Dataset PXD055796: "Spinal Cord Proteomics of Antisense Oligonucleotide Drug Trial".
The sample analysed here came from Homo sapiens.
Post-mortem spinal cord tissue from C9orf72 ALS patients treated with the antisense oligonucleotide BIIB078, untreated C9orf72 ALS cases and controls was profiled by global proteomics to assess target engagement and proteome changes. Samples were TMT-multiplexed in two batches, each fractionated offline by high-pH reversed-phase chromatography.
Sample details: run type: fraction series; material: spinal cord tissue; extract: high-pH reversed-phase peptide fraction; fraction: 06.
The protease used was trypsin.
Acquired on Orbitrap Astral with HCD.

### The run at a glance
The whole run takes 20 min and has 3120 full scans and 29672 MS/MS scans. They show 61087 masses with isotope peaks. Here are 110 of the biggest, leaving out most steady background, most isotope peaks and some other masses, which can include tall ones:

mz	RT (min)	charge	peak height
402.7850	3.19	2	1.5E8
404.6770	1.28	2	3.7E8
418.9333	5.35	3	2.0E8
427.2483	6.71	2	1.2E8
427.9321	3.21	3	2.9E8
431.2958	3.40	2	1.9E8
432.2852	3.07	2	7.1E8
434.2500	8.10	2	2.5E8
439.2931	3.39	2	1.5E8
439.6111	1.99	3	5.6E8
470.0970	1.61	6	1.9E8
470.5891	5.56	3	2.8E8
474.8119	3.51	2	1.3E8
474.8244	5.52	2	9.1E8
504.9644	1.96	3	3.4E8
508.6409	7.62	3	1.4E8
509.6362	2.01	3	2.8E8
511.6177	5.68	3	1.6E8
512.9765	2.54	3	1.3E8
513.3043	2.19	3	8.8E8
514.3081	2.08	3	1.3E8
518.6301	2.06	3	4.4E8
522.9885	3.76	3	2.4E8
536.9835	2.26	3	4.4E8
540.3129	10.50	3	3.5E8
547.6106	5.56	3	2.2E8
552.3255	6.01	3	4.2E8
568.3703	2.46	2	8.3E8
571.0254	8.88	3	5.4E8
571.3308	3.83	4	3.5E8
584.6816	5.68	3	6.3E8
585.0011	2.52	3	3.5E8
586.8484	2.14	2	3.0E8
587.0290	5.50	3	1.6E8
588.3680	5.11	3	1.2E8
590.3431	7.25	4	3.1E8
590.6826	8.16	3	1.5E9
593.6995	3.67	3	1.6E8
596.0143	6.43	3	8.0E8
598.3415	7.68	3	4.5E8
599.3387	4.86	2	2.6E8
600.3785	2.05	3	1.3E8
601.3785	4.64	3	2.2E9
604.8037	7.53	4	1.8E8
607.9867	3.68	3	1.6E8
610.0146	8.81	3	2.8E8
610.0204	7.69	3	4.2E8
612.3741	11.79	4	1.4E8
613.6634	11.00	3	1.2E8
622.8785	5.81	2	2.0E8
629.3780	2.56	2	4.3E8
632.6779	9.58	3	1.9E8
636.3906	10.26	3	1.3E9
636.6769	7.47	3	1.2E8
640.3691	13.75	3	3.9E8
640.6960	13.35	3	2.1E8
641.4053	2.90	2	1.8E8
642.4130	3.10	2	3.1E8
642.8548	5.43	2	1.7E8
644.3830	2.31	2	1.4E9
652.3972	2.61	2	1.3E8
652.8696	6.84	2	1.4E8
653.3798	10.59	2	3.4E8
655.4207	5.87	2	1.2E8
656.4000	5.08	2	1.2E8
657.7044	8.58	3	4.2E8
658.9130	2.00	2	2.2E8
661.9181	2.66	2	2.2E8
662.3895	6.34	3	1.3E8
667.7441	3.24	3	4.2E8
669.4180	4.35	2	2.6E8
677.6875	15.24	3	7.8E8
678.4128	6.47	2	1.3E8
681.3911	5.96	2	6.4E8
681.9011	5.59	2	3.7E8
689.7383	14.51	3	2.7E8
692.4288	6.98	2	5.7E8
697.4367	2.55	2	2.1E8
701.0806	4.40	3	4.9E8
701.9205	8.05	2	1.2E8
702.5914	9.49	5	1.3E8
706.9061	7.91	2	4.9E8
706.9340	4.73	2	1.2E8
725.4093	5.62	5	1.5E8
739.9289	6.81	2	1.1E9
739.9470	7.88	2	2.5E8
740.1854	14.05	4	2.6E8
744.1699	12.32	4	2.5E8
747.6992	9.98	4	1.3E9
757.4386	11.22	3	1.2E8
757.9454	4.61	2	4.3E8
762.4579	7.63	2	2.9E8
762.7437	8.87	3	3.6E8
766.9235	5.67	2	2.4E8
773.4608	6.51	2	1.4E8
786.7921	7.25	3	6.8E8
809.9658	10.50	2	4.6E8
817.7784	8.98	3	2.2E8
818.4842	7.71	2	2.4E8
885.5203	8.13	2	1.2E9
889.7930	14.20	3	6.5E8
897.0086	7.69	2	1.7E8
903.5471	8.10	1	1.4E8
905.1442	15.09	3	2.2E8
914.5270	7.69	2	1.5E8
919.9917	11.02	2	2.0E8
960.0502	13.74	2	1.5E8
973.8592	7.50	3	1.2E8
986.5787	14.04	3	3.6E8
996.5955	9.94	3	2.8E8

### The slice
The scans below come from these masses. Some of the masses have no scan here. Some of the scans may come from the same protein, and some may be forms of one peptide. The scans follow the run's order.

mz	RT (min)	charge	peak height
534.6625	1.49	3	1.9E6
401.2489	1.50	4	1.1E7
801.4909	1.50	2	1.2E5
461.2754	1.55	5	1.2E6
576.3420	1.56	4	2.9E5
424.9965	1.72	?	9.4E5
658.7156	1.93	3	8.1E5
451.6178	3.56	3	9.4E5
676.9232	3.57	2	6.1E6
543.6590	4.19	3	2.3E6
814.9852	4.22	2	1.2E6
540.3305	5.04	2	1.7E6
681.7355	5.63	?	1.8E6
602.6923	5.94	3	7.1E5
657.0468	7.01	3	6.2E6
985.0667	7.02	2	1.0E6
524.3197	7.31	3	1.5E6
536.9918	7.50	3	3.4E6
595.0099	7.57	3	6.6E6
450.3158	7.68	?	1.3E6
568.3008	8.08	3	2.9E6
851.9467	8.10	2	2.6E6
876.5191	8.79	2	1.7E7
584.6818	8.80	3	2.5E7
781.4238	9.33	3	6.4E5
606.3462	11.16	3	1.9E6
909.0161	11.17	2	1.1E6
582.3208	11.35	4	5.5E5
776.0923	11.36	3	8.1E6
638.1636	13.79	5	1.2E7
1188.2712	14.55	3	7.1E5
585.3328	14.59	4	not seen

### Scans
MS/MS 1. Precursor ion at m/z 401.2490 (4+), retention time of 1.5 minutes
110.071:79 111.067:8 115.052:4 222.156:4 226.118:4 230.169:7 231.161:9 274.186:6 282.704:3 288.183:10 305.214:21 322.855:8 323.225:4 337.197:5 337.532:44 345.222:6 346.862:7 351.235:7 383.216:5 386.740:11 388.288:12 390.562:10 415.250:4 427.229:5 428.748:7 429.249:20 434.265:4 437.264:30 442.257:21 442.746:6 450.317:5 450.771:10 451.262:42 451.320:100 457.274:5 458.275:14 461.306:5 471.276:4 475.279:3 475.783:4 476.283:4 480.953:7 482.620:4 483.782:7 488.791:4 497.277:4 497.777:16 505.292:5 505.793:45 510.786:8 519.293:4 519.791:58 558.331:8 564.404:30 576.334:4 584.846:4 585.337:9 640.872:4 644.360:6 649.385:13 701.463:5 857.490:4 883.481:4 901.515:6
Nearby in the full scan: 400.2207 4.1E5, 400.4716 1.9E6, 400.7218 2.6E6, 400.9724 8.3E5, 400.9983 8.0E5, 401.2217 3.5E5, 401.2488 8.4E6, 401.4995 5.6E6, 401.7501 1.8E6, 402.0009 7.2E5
ID: (tmtpro)-RNPQTHLK(tmtpro), highly likely, 95%
From: Catalase (CAT, P04040)
Peaks accounted for: Imm-H at 110.071, internal PQ at 226.118, b1^2+ at 231.161, y2^2+ at 282.704, b2^2+ at 288.183, tag ion at 305.214, b6^3+ at 346.862, y3^2+ at 351.235, b5-H2O^2+ at 442.257, b5-NH3^2+ at 442.746, b5^2+ at 451.262, y1 at 451.320, y5-NH3^2+ at 457.274, b6-H2O^2+ at 510.786, b6^2+ at 519.791, b2-NH3 at 558.331, y2 at 564.404, b7^2+ at 576.334, y3 at 701.463, b5 at 901.515

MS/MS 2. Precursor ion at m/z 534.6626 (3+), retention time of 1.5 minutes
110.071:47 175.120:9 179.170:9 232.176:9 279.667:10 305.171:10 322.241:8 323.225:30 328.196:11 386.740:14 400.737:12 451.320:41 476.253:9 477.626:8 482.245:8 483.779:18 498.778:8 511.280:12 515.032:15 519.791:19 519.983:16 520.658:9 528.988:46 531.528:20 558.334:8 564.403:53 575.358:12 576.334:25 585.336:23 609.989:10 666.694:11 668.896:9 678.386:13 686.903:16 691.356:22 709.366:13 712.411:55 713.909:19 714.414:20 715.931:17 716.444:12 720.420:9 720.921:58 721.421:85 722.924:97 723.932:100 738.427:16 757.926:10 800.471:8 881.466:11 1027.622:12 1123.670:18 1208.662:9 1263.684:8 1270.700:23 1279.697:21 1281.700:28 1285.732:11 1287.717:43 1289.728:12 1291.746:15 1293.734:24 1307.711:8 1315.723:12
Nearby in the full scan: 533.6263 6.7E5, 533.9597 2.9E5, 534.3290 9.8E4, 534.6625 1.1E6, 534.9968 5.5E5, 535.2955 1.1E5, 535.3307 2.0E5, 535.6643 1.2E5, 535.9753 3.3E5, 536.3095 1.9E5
The same neutral mass as scan 1, in a different charge state and at about the same time. The peaks in common include scan 1's b6^2+, b7^2+, y1 and y2.
ID: (tmtpro)-RNPQTHLK(tmtpro), highly likely, 95%
From: Catalase (CAT, P04040)
Peaks accounted for: Imm-H at 110.071, b2-NH3^2+ at 279.667, b3-NH3^2+ at 328.196, b4^2+ at 400.737, y1 at 451.320, b6-NH3^2+ at 511.280, b6^2+ at 519.791, precursor-NH3^3+ at 528.988, b2-NH3 at 558.334, y2 at 564.403, b2 at 575.358, b7^2+ at 576.334, b4 at 800.471, y6 at 1027.622

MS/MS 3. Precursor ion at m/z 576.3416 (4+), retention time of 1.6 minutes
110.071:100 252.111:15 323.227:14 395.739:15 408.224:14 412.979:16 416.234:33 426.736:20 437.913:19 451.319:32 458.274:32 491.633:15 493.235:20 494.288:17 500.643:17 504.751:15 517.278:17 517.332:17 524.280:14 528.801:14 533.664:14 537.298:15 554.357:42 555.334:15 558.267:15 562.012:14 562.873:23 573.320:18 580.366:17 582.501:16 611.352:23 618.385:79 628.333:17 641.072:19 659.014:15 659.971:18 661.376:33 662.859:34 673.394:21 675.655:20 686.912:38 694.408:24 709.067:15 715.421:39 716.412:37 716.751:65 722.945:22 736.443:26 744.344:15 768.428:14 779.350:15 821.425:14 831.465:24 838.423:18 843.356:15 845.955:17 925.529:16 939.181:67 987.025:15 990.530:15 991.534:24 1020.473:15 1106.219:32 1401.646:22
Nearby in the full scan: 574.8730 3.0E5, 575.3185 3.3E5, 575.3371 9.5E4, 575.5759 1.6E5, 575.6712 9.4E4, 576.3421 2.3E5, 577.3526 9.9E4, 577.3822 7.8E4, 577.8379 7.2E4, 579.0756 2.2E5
ID: (tmtpro)-LK(tmtpro)QEQHVHNEK(tmtpro), almost certain, 99%
From: cAMP-dependent protein kinase catalytic subunit PRKX (PRKX, P51817)
Peaks accounted for: Imm-H at 110.071, y4^2+ at 416.234, y1 at 451.319, b6^3+ at 458.274, b4^2+ at 554.357, y2 at 580.366, b5^2+ at 618.385, y8^2+ at 662.859, b6^2+ at 686.912, y3 at 694.408, b7^2+ at 736.443, y4 at 831.465

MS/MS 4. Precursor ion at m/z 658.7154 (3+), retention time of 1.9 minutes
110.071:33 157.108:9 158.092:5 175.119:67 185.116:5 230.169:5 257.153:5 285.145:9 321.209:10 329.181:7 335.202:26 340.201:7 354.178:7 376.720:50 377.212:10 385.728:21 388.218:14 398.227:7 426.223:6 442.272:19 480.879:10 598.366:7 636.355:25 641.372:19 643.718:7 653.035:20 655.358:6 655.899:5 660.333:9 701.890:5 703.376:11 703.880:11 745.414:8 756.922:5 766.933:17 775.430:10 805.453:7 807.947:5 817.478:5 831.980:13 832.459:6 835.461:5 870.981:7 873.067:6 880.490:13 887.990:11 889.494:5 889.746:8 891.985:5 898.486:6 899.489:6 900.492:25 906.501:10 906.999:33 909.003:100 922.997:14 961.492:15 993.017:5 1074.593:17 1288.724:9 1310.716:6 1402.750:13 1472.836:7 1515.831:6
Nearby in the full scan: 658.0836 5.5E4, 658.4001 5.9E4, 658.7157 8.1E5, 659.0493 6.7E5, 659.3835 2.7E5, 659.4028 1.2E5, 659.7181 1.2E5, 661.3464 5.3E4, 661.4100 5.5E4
ID: (tmtpro)-HLNTLLGERPVQHR, highly likely, 90%
From: Macrophage-capping protein (CAPG, P40121)
Peaks accounted for: Imm-H at 110.071, y1-H2O at 157.108, y1-NH3 at 158.092, y1 at 175.119, internal LNT at 329.181, b3^2+ at 335.202, b4-H2O^2+ at 376.720, b4-NH3^2+ at 377.212, b4^2+ at 385.728, y6-NH3^2+ at 388.218, b1 at 442.272, y5 at 636.355, precursor-NH3^3+ at 653.035, y13^2+ at 766.933, y6-NH3 at 775.430, b12^2+ at 831.980, y8-NH3 at 961.492, y12-NH3 at 1402.750, y13-NH3 at 1515.831

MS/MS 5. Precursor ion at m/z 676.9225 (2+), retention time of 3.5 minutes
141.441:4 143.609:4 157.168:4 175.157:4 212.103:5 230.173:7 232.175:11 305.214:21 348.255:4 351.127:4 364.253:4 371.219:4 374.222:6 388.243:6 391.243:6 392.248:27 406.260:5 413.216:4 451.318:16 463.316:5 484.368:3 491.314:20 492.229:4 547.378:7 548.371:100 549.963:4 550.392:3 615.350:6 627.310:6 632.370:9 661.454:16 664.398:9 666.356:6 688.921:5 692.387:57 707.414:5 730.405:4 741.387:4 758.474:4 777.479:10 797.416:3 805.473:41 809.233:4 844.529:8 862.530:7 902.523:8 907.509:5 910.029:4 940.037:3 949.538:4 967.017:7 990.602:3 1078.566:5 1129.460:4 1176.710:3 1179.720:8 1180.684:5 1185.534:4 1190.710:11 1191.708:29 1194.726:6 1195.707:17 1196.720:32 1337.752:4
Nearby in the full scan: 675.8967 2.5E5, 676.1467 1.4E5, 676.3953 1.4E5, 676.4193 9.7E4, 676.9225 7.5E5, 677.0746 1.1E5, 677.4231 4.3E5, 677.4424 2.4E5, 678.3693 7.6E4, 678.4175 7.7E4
ID: (tmtpro)-SVSNLPK(tmtpro), highly likely, 95%
From: Acidic leucine-rich nuclear phosphoprotein 32 family member B (ANP32B, Q92688)
Peaks accounted for: tag ion at 305.214, a1 at 364.253, b1 at 392.248, y1 at 451.318, a2 at 463.316, b2 at 491.314, y2 at 548.371, y3 at 661.454, b4 at 692.387, y4-NH3 at 758.474, a5 at 777.479, b5 at 805.473, y5 at 862.530, b6 at 902.523

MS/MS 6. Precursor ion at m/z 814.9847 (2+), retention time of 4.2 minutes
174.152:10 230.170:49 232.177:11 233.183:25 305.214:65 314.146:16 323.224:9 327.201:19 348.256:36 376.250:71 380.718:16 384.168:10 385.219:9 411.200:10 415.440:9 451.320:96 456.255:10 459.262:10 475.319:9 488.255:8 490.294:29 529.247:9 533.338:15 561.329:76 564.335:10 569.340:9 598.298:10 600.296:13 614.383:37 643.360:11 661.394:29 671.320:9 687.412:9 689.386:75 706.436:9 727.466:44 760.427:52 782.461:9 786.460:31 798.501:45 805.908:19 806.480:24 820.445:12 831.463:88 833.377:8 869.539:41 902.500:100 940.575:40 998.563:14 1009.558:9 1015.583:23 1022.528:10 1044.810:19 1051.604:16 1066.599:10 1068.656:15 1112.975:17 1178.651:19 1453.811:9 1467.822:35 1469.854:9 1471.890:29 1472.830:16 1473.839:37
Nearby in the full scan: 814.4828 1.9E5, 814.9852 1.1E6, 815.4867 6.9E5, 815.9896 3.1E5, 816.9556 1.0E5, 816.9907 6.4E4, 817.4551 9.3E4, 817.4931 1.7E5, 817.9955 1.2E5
ID: (tmtpro)-ANAQAAALYK(tmtpro), almost certain, 99%
From: Macrophage-capping protein (CAPG, P40121)
Peaks accounted for: tag ion at 305.214, internal NAQ at 314.146, internal AAAL at 327.201, a1 at 348.256, b1 at 376.250, y1 at 451.320, b2 at 490.294, a3 at 533.338, b3 at 561.329, y2 at 614.383, a4 at 661.394, b4 at 689.386, y3 at 727.466, b5 at 760.427, y4 at 798.501, b6 at 831.463, y5 at 869.539, b7 at 902.500, y6 at 940.575, b8-NH3 at 998.563, b8 at 1015.583, y7-NH3 at 1051.604, b9 at 1178.651

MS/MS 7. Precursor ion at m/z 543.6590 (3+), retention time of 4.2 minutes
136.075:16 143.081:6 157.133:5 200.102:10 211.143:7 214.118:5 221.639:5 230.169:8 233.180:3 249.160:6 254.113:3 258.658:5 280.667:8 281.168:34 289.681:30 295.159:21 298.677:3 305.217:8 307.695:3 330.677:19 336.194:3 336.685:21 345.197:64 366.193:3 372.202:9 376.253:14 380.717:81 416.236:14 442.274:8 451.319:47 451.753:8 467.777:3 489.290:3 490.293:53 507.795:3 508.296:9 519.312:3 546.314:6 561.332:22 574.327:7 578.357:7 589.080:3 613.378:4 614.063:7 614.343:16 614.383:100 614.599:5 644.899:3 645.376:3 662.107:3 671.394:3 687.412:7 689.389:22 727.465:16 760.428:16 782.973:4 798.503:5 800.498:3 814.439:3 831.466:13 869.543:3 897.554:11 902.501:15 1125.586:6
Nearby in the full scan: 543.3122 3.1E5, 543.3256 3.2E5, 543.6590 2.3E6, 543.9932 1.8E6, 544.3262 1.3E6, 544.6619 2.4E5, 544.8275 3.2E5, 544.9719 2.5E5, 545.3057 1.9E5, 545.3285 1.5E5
The same neutral mass as scan 6, at another charge and at about the same time. Recurring here: scan 6's b5, b6, b7, y1, y2, y3, y4 and y5.
ID: (tmtpro)-ANAQAAALYK(tmtpro), almost certain, 99%
From: Macrophage-capping protein (CAPG, P40121)
Peaks accounted for: Imm-Y at 136.075, internal AA at 143.081, internal AQ at 200.102, internal AAA at 214.118, tag ion at 305.217, y2^2+ at 307.695, b1 at 376.253, y1 at 451.319, b2 at 490.293, b3 at 561.332, y2 at 614.383, b4 at 689.389, y3 at 727.465, b5 at 760.428, y4 at 798.503, b6-NH3 at 814.439, b6 at 831.466, y5 at 869.543, b7 at 902.501

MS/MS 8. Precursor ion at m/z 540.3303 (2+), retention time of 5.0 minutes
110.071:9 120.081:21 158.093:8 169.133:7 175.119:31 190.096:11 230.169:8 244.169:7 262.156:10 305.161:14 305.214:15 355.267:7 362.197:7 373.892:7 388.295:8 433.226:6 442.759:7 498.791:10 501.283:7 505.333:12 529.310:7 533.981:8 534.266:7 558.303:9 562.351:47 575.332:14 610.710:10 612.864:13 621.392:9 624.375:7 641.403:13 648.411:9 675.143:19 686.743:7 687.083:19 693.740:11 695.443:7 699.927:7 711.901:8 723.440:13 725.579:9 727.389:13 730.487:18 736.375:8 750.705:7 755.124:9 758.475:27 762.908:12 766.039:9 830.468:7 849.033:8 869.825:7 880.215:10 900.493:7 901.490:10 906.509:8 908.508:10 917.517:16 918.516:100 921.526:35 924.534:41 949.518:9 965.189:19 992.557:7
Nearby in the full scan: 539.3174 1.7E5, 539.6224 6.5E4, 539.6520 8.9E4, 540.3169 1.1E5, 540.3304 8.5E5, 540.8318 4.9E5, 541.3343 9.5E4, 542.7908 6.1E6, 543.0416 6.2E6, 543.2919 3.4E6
ID: (tmtpro)-SIGPVFR, highly likely, 85%
From: Aspartate--tRNA ligase, cytoplasmic (DARS1, P14868)
Peaks accounted for: Imm-F at 120.081, y1-NH3 at 158.093, y1 at 175.119, y2-NH3 at 305.161, tag ion at 305.214, y4-NH3 at 501.283, b2 at 505.333, y5-NH3 at 558.303, b3 at 562.351, y5 at 575.332, b4-H2O at 641.403, b5 at 758.475

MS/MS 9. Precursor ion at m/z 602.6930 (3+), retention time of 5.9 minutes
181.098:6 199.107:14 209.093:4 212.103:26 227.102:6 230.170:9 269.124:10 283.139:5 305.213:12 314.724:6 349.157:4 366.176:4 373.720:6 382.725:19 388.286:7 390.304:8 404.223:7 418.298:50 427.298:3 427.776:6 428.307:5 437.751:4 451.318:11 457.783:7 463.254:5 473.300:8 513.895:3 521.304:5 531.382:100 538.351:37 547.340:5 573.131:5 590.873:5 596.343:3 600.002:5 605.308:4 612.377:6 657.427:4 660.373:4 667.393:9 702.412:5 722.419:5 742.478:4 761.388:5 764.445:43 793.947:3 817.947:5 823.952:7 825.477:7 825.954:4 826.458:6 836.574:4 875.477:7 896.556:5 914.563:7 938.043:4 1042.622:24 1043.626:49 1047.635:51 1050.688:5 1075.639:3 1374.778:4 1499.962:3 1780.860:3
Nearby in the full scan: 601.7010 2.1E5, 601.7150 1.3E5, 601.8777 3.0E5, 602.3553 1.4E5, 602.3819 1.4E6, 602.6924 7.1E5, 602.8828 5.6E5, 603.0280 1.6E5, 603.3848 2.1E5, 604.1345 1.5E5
ID: (tmtpro)-LIPNATQPESK(tmtpro), almost certain, 99%
From: 14-3-3 protein beta/alpha (YWHAB, P31946)
Peaks accounted for: internal PE-CO at 199.107, internal PE-H2O at 209.093, internal PN at 212.103, internal PE at 227.102, internal PNA at 283.139, tag ion at 305.213, y4-H2O^2+ at 373.720, y4^2+ at 382.725, a1 at 390.304, b1 at 418.298, y5-H2O^2+ at 437.751, y1 at 451.318, b2 at 531.382, y2 at 538.351, y3 at 667.393, b4 at 742.478, y4 at 764.445, y5-NH3 at 875.477, b6-H2O at 896.556, b6 at 914.563, b7 at 1042.622

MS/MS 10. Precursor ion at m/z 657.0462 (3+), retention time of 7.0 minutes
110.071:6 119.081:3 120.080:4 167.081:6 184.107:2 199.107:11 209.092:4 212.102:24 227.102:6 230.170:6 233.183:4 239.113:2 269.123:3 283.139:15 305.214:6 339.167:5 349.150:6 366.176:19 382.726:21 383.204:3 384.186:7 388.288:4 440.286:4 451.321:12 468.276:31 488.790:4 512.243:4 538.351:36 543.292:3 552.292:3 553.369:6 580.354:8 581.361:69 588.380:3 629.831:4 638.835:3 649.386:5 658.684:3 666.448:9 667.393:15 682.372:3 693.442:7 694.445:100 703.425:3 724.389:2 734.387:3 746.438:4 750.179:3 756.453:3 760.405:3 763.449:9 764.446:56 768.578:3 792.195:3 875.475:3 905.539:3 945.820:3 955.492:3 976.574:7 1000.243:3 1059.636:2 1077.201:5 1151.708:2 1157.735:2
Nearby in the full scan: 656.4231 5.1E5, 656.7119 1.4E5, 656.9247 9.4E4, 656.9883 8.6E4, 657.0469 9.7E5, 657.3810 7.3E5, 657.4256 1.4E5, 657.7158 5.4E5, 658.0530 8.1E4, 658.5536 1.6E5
Compared with scan 9, the neutral mass is about 163.06 Da heavier. Shared peaks include that scan's y1, y2, y3, y4 and y4^2+. Shifted by that mass: that scan's b1 to 581.361 (b2 here), b2 to 694.445 (b3 here), b4 to 905.539 (b5 here).
ID: (tmtpro)-YLIPNATQPESK(tmtpro), almost certain, 99%
From: 14-3-3 protein beta/alpha (YWHAB, P31946)
Peaks accounted for: internal PN-CO at 184.107, internal PE-CO at 199.107, internal PE-H2O at 209.092, internal PN at 212.102, internal PE at 227.102, internal PNA at 283.139, tag ion at 305.214, y4^2+ at 382.726, internal PNAT at 384.186, a1 at 440.286, y1 at 451.321, b1 at 468.276, internal PNATQ at 512.243, y2 at 538.351, a2 at 553.369, b2 at 581.361, y9-NH3^2+ at 629.831, y3-H2O at 649.386, a3 at 666.448, y3 at 667.393, b3 at 694.445, y4-H2O at 746.438, y4 at 764.446, y5-NH3 at 875.475, b5 at 905.539, b6 at 976.574

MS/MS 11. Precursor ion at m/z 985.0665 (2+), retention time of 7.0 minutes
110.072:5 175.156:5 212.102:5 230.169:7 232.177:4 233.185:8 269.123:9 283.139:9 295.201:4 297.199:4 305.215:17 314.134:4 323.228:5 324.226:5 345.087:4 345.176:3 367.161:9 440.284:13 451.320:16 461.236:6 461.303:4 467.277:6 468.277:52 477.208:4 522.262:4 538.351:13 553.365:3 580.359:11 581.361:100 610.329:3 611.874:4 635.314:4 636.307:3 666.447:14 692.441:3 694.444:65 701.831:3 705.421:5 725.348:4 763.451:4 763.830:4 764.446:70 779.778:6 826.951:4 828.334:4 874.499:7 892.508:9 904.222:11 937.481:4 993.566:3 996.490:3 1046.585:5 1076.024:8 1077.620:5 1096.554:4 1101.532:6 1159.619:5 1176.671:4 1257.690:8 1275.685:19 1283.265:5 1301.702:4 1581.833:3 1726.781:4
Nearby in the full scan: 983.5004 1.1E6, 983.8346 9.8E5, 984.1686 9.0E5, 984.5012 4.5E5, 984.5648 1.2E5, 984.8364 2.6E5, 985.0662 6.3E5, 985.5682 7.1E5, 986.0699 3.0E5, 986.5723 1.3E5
Same neutral mass as scan 10, at another charge and at about the same time. The peaks in common include scan 10's b1, b2, b3, y1, y2 and y4.
ID: (tmtpro)-YLIPNATQPESK(tmtpro), almost certain, 99%
From: 14-3-3 protein beta/alpha (YWHAB, P31946)
Peaks accounted for: internal PN at 212.102, internal PNA at 283.139, tag ion at 305.215, internal PES at 314.134, internal LIP at 324.226, a1 at 440.284, y1 at 451.320, b1 at 468.277, y2 at 538.351, a2 at 553.365, b2 at 581.361, a3 at 666.447, b3 at 694.444, y4 at 764.446, y5-H2O at 874.499, y5 at 892.508, y7-H2O at 1046.585, b7 at 1077.620, y9 at 1275.685

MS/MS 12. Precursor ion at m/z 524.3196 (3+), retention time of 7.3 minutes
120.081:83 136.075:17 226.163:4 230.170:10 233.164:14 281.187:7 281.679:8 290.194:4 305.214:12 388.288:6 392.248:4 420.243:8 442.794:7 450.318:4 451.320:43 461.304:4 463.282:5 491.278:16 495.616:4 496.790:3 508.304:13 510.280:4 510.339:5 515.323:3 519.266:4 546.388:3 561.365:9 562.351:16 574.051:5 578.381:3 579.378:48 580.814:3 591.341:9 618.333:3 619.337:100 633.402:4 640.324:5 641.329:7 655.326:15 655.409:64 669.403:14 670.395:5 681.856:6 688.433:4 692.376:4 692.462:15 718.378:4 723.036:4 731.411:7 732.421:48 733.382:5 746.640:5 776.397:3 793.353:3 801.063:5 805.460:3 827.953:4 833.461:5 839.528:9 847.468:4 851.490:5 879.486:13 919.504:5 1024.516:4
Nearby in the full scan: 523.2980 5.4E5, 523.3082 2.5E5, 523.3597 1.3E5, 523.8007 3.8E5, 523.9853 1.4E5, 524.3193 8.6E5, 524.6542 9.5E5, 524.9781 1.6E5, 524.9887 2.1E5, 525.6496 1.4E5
ID: (tmtpro)-DAQIFIQK(tmtpro), about even, 60%; alternatively (tmtpro)-DAQLFIQK(tmtpro), less likely, 35%
From: Catalase (CAT, P04040)
Peaks accounted for (best match): Imm-F at 120.081, y1^2+ at 226.163, y2-NH3^2+ at 281.679, y2^2+ at 290.194, tag ion at 305.214, a1 at 392.248, b1 at 420.243, y1 at 451.320, a2 at 463.282, b2 at 491.278, y2-H2O at 561.365, y2-NH3 at 562.351, y2 at 579.378, a3 at 591.341, b3 at 619.337, y3 at 692.462, b4 at 732.421, y4 at 839.528, a5 at 851.490, b5 at 879.486

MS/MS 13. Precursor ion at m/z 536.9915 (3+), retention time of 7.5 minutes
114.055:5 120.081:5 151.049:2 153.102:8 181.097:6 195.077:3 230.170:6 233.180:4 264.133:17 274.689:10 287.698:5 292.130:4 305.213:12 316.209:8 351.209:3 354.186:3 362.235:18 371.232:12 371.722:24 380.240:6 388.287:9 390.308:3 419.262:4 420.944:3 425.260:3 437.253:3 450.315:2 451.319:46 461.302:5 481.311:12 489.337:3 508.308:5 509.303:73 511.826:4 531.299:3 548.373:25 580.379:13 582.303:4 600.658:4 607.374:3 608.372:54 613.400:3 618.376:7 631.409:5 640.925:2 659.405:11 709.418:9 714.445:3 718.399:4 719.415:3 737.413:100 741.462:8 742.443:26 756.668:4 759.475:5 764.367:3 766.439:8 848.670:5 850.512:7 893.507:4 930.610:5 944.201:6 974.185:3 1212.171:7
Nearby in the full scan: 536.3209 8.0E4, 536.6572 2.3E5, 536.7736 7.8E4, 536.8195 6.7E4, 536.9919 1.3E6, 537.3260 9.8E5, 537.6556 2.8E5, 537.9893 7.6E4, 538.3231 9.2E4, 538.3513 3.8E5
ID: (tmtpro)-GFVEIQT(-h2o)PK(tmtpro), highly likely, 90%
From: Aspartate--tRNA ligase, cytoplasmic (DARS1, P14868)
Peaks accounted for: Imm-F at 120.081, internal T(-h2o)P-CO at 153.102, internal T(-h2o)P at 181.097, y2^2+ at 274.689, tag ion at 305.213, y3^2+ at 316.209, b1 at 362.235, y4-H2O^2+ at 371.232, y4-NH3^2+ at 371.722, y4^2+ at 380.240, y1 at 451.319, a2 at 481.311, b2 at 509.303, y2 at 548.373, a3 at 580.379, b3 at 608.372, y3-H2O at 613.400, y3 at 631.409, a4 at 709.418, b4 at 737.413, y4-H2O at 741.462, y4-NH3 at 742.443, y4 at 759.475

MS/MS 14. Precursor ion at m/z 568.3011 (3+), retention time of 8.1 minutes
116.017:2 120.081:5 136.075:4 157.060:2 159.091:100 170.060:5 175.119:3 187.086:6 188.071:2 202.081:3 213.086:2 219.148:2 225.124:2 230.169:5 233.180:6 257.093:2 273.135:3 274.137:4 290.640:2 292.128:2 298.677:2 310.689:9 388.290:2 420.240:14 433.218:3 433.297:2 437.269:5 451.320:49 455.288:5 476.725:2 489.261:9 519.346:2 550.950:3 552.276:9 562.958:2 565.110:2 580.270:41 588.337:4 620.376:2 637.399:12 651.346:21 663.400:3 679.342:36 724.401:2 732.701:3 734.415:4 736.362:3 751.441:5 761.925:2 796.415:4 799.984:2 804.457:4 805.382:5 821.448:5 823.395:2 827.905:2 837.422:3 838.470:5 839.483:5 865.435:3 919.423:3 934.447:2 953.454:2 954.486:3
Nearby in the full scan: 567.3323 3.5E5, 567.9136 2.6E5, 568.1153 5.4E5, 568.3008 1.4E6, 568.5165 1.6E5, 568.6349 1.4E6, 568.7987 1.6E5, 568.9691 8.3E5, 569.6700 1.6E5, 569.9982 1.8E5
ID: (tmtpro)-DC(cam)VWSNWK(tmtpro), almost certain, 99%
From: Isoform RTN1-C of Reticulon-1 (RTN1, Q16799-3)
Peaks accounted for: Imm-W at 159.091, internal SN at 202.081, y2-NH3^2+ at 310.689, b1 at 420.240, y1 at 451.320, a2 at 552.276, b2 at 580.270, y2-NH3 at 620.376, y2 at 637.399, a3 at 651.346, b3 at 679.342, y3-NH3 at 734.415, y3 at 751.441, y4-NH3 at 821.448, y4 at 838.470, b5-H2O at 934.447

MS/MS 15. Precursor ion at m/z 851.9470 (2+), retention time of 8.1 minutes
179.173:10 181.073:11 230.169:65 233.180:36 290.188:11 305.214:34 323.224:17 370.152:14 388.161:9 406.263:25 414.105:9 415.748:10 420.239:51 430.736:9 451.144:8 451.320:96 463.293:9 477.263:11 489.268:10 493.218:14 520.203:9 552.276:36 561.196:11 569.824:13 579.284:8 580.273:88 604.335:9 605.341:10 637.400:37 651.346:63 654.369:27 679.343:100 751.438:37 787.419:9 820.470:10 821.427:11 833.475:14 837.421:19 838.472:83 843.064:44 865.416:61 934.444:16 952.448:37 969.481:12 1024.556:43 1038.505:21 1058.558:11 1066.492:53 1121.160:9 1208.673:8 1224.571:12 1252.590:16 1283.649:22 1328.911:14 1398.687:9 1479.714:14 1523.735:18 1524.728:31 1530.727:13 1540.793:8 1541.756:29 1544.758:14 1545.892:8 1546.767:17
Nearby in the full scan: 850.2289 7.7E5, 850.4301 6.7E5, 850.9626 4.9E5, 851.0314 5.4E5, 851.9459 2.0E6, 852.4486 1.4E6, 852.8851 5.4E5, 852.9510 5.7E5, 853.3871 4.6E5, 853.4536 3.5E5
The same neutral mass as scan 14, at another charge and at about the same time. The peaks in common include that scan's b1, b2, b3, y1, y2, y3 and y4.
ID: (tmtpro)-DC(cam)VWSNWK(tmtpro), almost certain, 99%
From: Isoform RTN1-C of Reticulon-1 (RTN1, Q16799-3)
Peaks accounted for: tag ion at 305.214, internal WSN-H2O at 370.152, internal WSN at 388.161, b1 at 420.239, y1 at 451.320, a2 at 552.276, b2 at 580.273, y2 at 637.400, a3 at 651.346, b3 at 679.343, y3 at 751.438, y4-H2O at 820.470, a4 at 837.421, y4 at 838.472, b4 at 865.416, b5-H2O at 934.444, b5 at 952.448, y5 at 1024.556, a6 at 1038.505, b6 at 1066.492, a7 at 1224.571, b7 at 1252.590, y7 at 1283.649

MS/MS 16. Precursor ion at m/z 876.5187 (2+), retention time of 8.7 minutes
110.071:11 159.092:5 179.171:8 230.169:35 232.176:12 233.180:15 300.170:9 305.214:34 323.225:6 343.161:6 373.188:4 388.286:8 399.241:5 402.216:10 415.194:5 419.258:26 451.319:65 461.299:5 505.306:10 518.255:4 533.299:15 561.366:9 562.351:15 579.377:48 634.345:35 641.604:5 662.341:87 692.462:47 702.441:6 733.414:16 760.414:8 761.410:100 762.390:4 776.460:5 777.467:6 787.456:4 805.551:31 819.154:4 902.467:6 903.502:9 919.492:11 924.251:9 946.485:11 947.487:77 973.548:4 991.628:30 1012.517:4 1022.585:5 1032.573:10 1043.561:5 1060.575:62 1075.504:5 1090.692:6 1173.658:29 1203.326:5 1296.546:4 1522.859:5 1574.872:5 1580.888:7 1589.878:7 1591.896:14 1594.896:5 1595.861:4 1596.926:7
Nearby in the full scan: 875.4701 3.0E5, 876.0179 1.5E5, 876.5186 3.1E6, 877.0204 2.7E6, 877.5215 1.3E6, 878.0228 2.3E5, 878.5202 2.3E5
ID: (tmtpro)-NNEVWLIQK(tmtpro), almost certain, 99%
From: Heme-binding protein 2 (HEBP2, Q9Y5Z4)
Peaks accounted for: Imm-W at 159.092, internal WL at 300.170, tag ion at 305.214, internal NEV at 343.161, internal VWL at 399.241, internal EVW at 415.194, b1 at 419.258, y1 at 451.319, a2 at 505.306, b2 at 533.299, y2-H2O at 561.366, y2-NH3 at 562.351, y2 at 579.377, a3 at 634.345, b3 at 662.341, y3 at 692.462, a4 at 733.414, b4 at 761.410, y4 at 805.551, a5 at 919.492, b5 at 947.487, y5 at 991.628, a6 at 1032.573, b6 at 1060.575, y6 at 1090.692, b7 at 1173.658

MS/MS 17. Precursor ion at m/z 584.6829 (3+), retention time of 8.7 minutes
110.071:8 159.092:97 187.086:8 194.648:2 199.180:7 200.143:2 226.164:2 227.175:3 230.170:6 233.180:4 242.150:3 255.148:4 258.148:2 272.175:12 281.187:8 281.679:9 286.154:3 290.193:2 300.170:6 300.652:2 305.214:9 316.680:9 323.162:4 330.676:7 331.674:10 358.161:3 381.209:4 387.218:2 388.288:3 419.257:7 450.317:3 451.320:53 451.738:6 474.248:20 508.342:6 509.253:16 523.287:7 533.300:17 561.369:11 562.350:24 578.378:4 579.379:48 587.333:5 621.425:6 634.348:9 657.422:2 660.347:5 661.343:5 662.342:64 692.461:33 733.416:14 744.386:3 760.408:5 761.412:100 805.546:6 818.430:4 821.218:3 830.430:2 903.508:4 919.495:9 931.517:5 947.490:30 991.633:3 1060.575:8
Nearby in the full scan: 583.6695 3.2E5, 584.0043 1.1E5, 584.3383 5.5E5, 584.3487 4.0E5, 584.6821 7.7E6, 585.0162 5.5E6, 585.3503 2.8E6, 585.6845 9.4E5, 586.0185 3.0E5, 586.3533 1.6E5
Same neutral mass as scan 16, at another charge and at about the same time. The peaks in common include that scan's b4, b5, b6, y1, y2, y3, y4 and y5.
ID: (tmtpro)-NNEVWLIQK(tmtpro), almost certain, 99%
From: Heme-binding protein 2 (HEBP2, Q9Y5Z4)
Peaks accounted for: Imm-W at 159.092, internal LI-CO at 199.180, y1^2+ at 226.164, internal LI at 227.175, internal IQ at 242.150, internal WL-CO at 272.175, y2-NH3^2+ at 281.679, internal VW at 286.154, y2^2+ at 290.193, internal WL at 300.170, tag ion at 305.214, b1 at 419.257, y1 at 451.320, b2 at 533.300, y2-H2O at 561.369, y2-NH3 at 562.350, y2 at 579.379, a3 at 634.348, b3 at 662.342, y3 at 692.461, a4 at 733.416, b4-NH3 at 744.386, b4 at 761.412, y4 at 805.546, a5 at 919.495, b5 at 947.490, y5 at 991.633, b6 at 1060.575

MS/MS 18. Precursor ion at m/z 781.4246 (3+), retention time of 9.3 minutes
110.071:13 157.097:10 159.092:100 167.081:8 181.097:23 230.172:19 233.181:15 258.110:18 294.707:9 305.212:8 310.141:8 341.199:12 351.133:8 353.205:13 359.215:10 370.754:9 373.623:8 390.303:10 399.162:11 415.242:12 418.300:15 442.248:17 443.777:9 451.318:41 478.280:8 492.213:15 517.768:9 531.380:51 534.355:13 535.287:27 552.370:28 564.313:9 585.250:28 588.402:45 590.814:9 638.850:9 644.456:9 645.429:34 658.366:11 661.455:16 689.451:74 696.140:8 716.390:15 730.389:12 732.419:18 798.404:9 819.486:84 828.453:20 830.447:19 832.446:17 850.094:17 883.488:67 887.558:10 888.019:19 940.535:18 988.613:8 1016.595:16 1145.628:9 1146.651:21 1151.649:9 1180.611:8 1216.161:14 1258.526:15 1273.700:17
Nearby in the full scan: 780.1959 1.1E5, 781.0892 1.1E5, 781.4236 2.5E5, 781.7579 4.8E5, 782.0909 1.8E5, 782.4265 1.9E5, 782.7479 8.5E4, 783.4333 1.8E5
ID: (tmtpro)-LLGTPTEEQWPSM(ox)TK(tmtpro), almost certain, 99%
From: Cyclin-dependent kinase 5 (CDK5, Q00535)
Peaks accounted for: Imm-W at 159.092, internal EQ at 258.110, y3-H2O^2+ at 341.199, a1 at 390.303, b1 at 418.300, y5^2+ at 442.248, y1 at 451.318, b2 at 531.380, y2-H2O at 534.355, y6^2+ at 535.287, y2 at 552.370, internal PTEEQ at 585.250, b3 at 588.402, y7-NH3^2+ at 590.814, a4 at 661.455, b4 at 689.451, y5-CH4SO at 819.486, y5 at 883.488, b6 at 887.558, b7 at 1016.595, b8 at 1145.628, y7-NH3 at 1180.611, b9 at 1273.700

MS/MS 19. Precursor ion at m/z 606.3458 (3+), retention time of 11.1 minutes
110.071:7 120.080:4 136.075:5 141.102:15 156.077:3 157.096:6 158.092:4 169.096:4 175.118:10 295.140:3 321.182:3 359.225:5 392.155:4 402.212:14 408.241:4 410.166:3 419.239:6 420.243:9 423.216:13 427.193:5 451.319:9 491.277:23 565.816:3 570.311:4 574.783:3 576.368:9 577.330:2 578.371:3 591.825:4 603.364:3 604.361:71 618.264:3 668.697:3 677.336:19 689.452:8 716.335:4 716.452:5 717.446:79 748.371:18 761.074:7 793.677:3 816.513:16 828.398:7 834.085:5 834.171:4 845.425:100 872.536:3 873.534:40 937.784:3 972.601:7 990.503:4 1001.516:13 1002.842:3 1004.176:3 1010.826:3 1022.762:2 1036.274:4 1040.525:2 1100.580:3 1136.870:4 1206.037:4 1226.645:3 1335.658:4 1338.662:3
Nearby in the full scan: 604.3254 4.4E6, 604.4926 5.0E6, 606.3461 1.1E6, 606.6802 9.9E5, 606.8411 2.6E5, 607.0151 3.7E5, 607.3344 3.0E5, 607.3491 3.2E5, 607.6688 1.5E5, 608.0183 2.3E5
ID: (tmtpro)-DALLVGVPAGSNPFR, almost certain, 99%
From: Guanine nucleotide-binding protein G(I)/G(S)/G(O) subunit gamma-10 (GNG10, P50151)
Peaks accounted for: Imm-F at 120.080, internal PA-CO at 141.102, internal VG at 157.096, y1-NH3 at 158.092, internal PA at 169.096, y1 at 175.118, y3-NH3 at 402.212, y3 at 419.239, b1 at 420.243, y8^2+ at 423.216, internal PAGSN at 427.193, b2 at 491.277, a3 at 576.368, b3 at 604.361, y6 at 677.336, a4 at 689.452, b4 at 717.446, y7 at 748.371, b5 at 816.513, y8-NH3 at 828.398, y8 at 845.425, b6 at 873.534, b7 at 972.601, y10 at 1001.516, y11 at 1100.580

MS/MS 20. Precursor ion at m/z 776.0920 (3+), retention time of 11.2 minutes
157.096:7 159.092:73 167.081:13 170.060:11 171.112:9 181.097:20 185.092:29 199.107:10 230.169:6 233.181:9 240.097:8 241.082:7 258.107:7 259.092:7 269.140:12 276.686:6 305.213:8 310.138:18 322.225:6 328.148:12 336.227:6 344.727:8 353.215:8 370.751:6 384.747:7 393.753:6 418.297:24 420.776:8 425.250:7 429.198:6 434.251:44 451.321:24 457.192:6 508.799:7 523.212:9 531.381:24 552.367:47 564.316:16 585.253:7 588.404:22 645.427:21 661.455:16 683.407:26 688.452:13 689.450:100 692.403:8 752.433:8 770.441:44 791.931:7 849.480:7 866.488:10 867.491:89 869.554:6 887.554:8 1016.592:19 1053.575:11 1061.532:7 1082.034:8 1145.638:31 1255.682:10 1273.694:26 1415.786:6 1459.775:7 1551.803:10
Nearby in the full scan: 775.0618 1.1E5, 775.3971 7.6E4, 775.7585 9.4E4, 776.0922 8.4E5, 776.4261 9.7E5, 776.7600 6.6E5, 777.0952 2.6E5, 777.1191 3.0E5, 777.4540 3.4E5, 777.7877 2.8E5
Compared with scan 18, the neutral mass is about 16.00 Da lighter. Shared peaks include that scan's b3, b4, b6, b7, b8, b9, y1 and y2. Moved by the same mass, divided by the ion's charge: that scan's y5 to 867.491, y5^2+ to 434.251.
ID: (tmtpro)-LLGTPTEEQWPSMTK(tmtpro), almost certain, 99%
From: Cyclin-dependent kinase 5 (CDK5, Q00535)
Peaks accounted for: internal PS-CO at 157.096, Imm-W at 159.092, internal PS-H2O at 167.081, internal LG at 171.112, internal TP-H2O at 181.097, internal PS at 185.092, internal TP at 199.107, internal EQ-H2O at 240.097, internal EE-H2O at 241.082, internal EQ at 258.107, internal EE at 259.092, y2^2+ at 276.686, tag ion at 305.213, internal PTE-H2O at 310.138, internal PTE at 328.148, b1 at 418.297, y5-H2O^2+ at 425.250, internal TPTE at 429.198, y5^2+ at 434.251, y1 at 451.321, internal PTEE at 457.192, b2 at 531.381, y2 at 552.367, internal PTEEQ at 585.253, b3 at 588.404, a4 at 661.455, y3 at 683.407, b4 at 689.450, y4-H2O at 752.433, y4 at 770.441, y5-H2O at 849.480, y5 at 867.491, b6 at 887.554, b7 at 1016.592, y6 at 1053.575, b8 at 1145.638, b9-H2O at 1255.682, b9 at 1273.694, b10 at 1459.775

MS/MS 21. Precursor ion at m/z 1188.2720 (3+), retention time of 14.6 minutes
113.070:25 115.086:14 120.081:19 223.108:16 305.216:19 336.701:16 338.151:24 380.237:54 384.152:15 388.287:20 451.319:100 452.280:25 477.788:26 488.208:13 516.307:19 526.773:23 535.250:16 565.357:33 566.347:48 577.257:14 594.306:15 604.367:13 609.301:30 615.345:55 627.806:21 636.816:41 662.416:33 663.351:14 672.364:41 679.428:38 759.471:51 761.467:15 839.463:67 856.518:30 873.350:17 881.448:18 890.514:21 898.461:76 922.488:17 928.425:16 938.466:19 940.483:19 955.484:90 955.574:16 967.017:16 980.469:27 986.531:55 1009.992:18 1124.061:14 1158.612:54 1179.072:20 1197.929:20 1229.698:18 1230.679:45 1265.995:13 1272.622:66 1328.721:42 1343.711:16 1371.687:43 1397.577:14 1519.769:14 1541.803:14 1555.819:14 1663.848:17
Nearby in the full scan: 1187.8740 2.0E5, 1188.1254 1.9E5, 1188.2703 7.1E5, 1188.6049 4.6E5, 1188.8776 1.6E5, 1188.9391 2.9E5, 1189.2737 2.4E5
ID: (tmtpro)-FYGPEGPYGVFAGRDASRGLATFC(cam)LDK(tmtpro) with an M+3 precursor, highly likely, 90%
From: Membrane-associated progesterone receptor component 1 (PGRMC1, O00264)
Peaks accounted for: Imm-F at 120.081, tag ion at 305.216, y1 at 451.319, b1 at 452.280, y2 at 566.347, b2 at 615.345, b3 at 672.364, y3 at 679.428, y4 at 839.463, b5 at 898.461, b6 at 955.484, y5 at 986.531, y7 at 1158.612, b9 at 1272.622, y9 at 1328.721, b10 at 1371.687

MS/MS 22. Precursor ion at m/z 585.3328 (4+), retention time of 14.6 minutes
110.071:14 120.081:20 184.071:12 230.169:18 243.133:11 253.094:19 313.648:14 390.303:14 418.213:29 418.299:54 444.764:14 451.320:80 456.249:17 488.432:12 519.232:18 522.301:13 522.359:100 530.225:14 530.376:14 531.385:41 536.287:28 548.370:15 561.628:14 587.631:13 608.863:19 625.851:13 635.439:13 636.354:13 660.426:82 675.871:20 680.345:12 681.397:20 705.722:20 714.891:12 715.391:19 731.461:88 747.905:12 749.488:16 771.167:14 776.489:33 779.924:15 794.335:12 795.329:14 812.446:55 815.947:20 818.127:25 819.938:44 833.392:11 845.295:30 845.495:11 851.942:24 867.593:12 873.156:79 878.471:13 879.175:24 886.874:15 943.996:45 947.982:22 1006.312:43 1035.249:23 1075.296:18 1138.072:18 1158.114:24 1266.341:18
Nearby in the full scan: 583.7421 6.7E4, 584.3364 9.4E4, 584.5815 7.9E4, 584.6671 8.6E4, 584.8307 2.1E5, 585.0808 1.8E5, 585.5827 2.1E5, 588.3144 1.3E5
ID: (tmtpro)-LLEALDEM(ox)LTHDIAK(tmtpro) with an M+2 precursor, highly likely, 95%
From: EH domain-containing protein 2 (EHD2, Q9NZN4)
Peaks accounted for: Imm-H at 110.071, a1 at 390.303, b1 at 418.299, y1 at 451.320, y2 at 522.359, b2 at 531.385, y3 at 635.439, b3 at 660.426, b4 at 731.461

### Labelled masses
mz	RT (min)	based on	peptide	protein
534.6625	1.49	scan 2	(tmtpro)-RNPQTHLK(tmtpro)	CAT
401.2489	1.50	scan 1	(tmtpro)-RNPQTHLK(tmtpro)	CAT
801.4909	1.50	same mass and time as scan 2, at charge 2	(tmtpro)-RNPQTHLK(tmtpro)	CAT
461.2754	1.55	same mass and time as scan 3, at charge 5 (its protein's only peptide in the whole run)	(tmtpro)-LK(tmtpro)QEQHVHNEK(tmtpro)	PRKX (rests on one peptide)
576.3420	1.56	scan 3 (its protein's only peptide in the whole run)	(tmtpro)-LK(tmtpro)QEQHVHNEK(tmtpro)	PRKX (rests on one peptide)
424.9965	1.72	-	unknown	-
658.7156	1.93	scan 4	(tmtpro)-HLNTLLGERPVQHR	CAPG
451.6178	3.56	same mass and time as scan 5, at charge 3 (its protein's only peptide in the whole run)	(tmtpro)-SVSNLPK(tmtpro)	ANP32B (rests on one peptide)
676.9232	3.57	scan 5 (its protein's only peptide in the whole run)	(tmtpro)-SVSNLPK(tmtpro)	ANP32B (rests on one peptide)
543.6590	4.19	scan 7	(tmtpro)-ANAQAAALYK(tmtpro)	CAPG
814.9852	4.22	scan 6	(tmtpro)-ANAQAAALYK(tmtpro)	CAPG
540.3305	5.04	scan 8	(tmtpro)-SIGPVFR	DARS1
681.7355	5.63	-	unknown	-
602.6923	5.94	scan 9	(tmtpro)-LIPNATQPESK(tmtpro)	YWHAB
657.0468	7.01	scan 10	(tmtpro)-YLIPNATQPESK(tmtpro)	YWHAB
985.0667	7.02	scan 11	(tmtpro)-YLIPNATQPESK(tmtpro)	YWHAB
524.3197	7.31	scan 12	(tmtpro)-DAQIFIQK(tmtpro) (I or L uncertain)	CAT
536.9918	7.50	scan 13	(tmtpro)-GFVEIQT(-h2o)PK(tmtpro)	DARS1
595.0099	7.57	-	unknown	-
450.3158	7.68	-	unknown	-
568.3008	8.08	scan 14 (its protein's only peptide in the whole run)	(tmtpro)-DC(cam)VWSNWK(tmtpro)	RTN1 (rests on one peptide)
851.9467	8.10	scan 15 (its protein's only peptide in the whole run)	(tmtpro)-DC(cam)VWSNWK(tmtpro)	RTN1 (rests on one peptide)
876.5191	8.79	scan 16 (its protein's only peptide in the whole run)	(tmtpro)-NNEVWLIQK(tmtpro)	HEBP2 (rests on one peptide)
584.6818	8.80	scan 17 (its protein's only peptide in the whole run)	(tmtpro)-NNEVWLIQK(tmtpro)	HEBP2 (rests on one peptide)
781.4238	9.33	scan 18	(tmtpro)-LLGTPTEEQWPSM(ox)TK(tmtpro)	CDK5
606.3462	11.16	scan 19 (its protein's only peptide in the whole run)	(tmtpro)-DALLVGVPAGSNPFR	GNG10 (rests on one peptide)
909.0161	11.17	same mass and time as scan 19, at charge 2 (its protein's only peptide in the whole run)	(tmtpro)-DALLVGVPAGSNPFR	GNG10 (rests on one peptide)
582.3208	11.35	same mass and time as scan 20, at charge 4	(tmtpro)-LLGTPTEEQWPSMTK(tmtpro)	CDK5
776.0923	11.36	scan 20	(tmtpro)-LLGTPTEEQWPSMTK(tmtpro)	CDK5
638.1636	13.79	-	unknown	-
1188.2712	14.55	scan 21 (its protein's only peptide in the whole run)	(tmtpro)-FYGPEGPYGVFAGRDASRGLATFC(cam)LDK(tmtpro) with an M+3 precursor	PGRMC1 (rests on one peptide)
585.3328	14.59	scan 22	(tmtpro)-LLEALDEM(ox)LTHDIAK(tmtpro) with an M+2 precursor	EHD2

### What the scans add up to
- Scans 1, 2 and 12: 2 peptides of Catalase (CAT, P04040). These scans cover residues 170-177 and 469-476 of its 527 residues.
- Scans 4, 6 and 7: 2 peptides of Macrophage-capping protein (CAPG, P40121). These scans cover residues 83-96 and 244-253 of its 348 residues.
- Scans 8 and 13: 2 peptides of Aspartate--tRNA ligase, cytoplasmic (DARS1, P14868). These scans cover residues 214-222 and 267-273 of its 501 residues.
- Scans 9, 10 and 11: 2 peptides of 14-3-3 protein beta/alpha (YWHAB, P31946). These scans cover residues 106-117 of its 246 residues.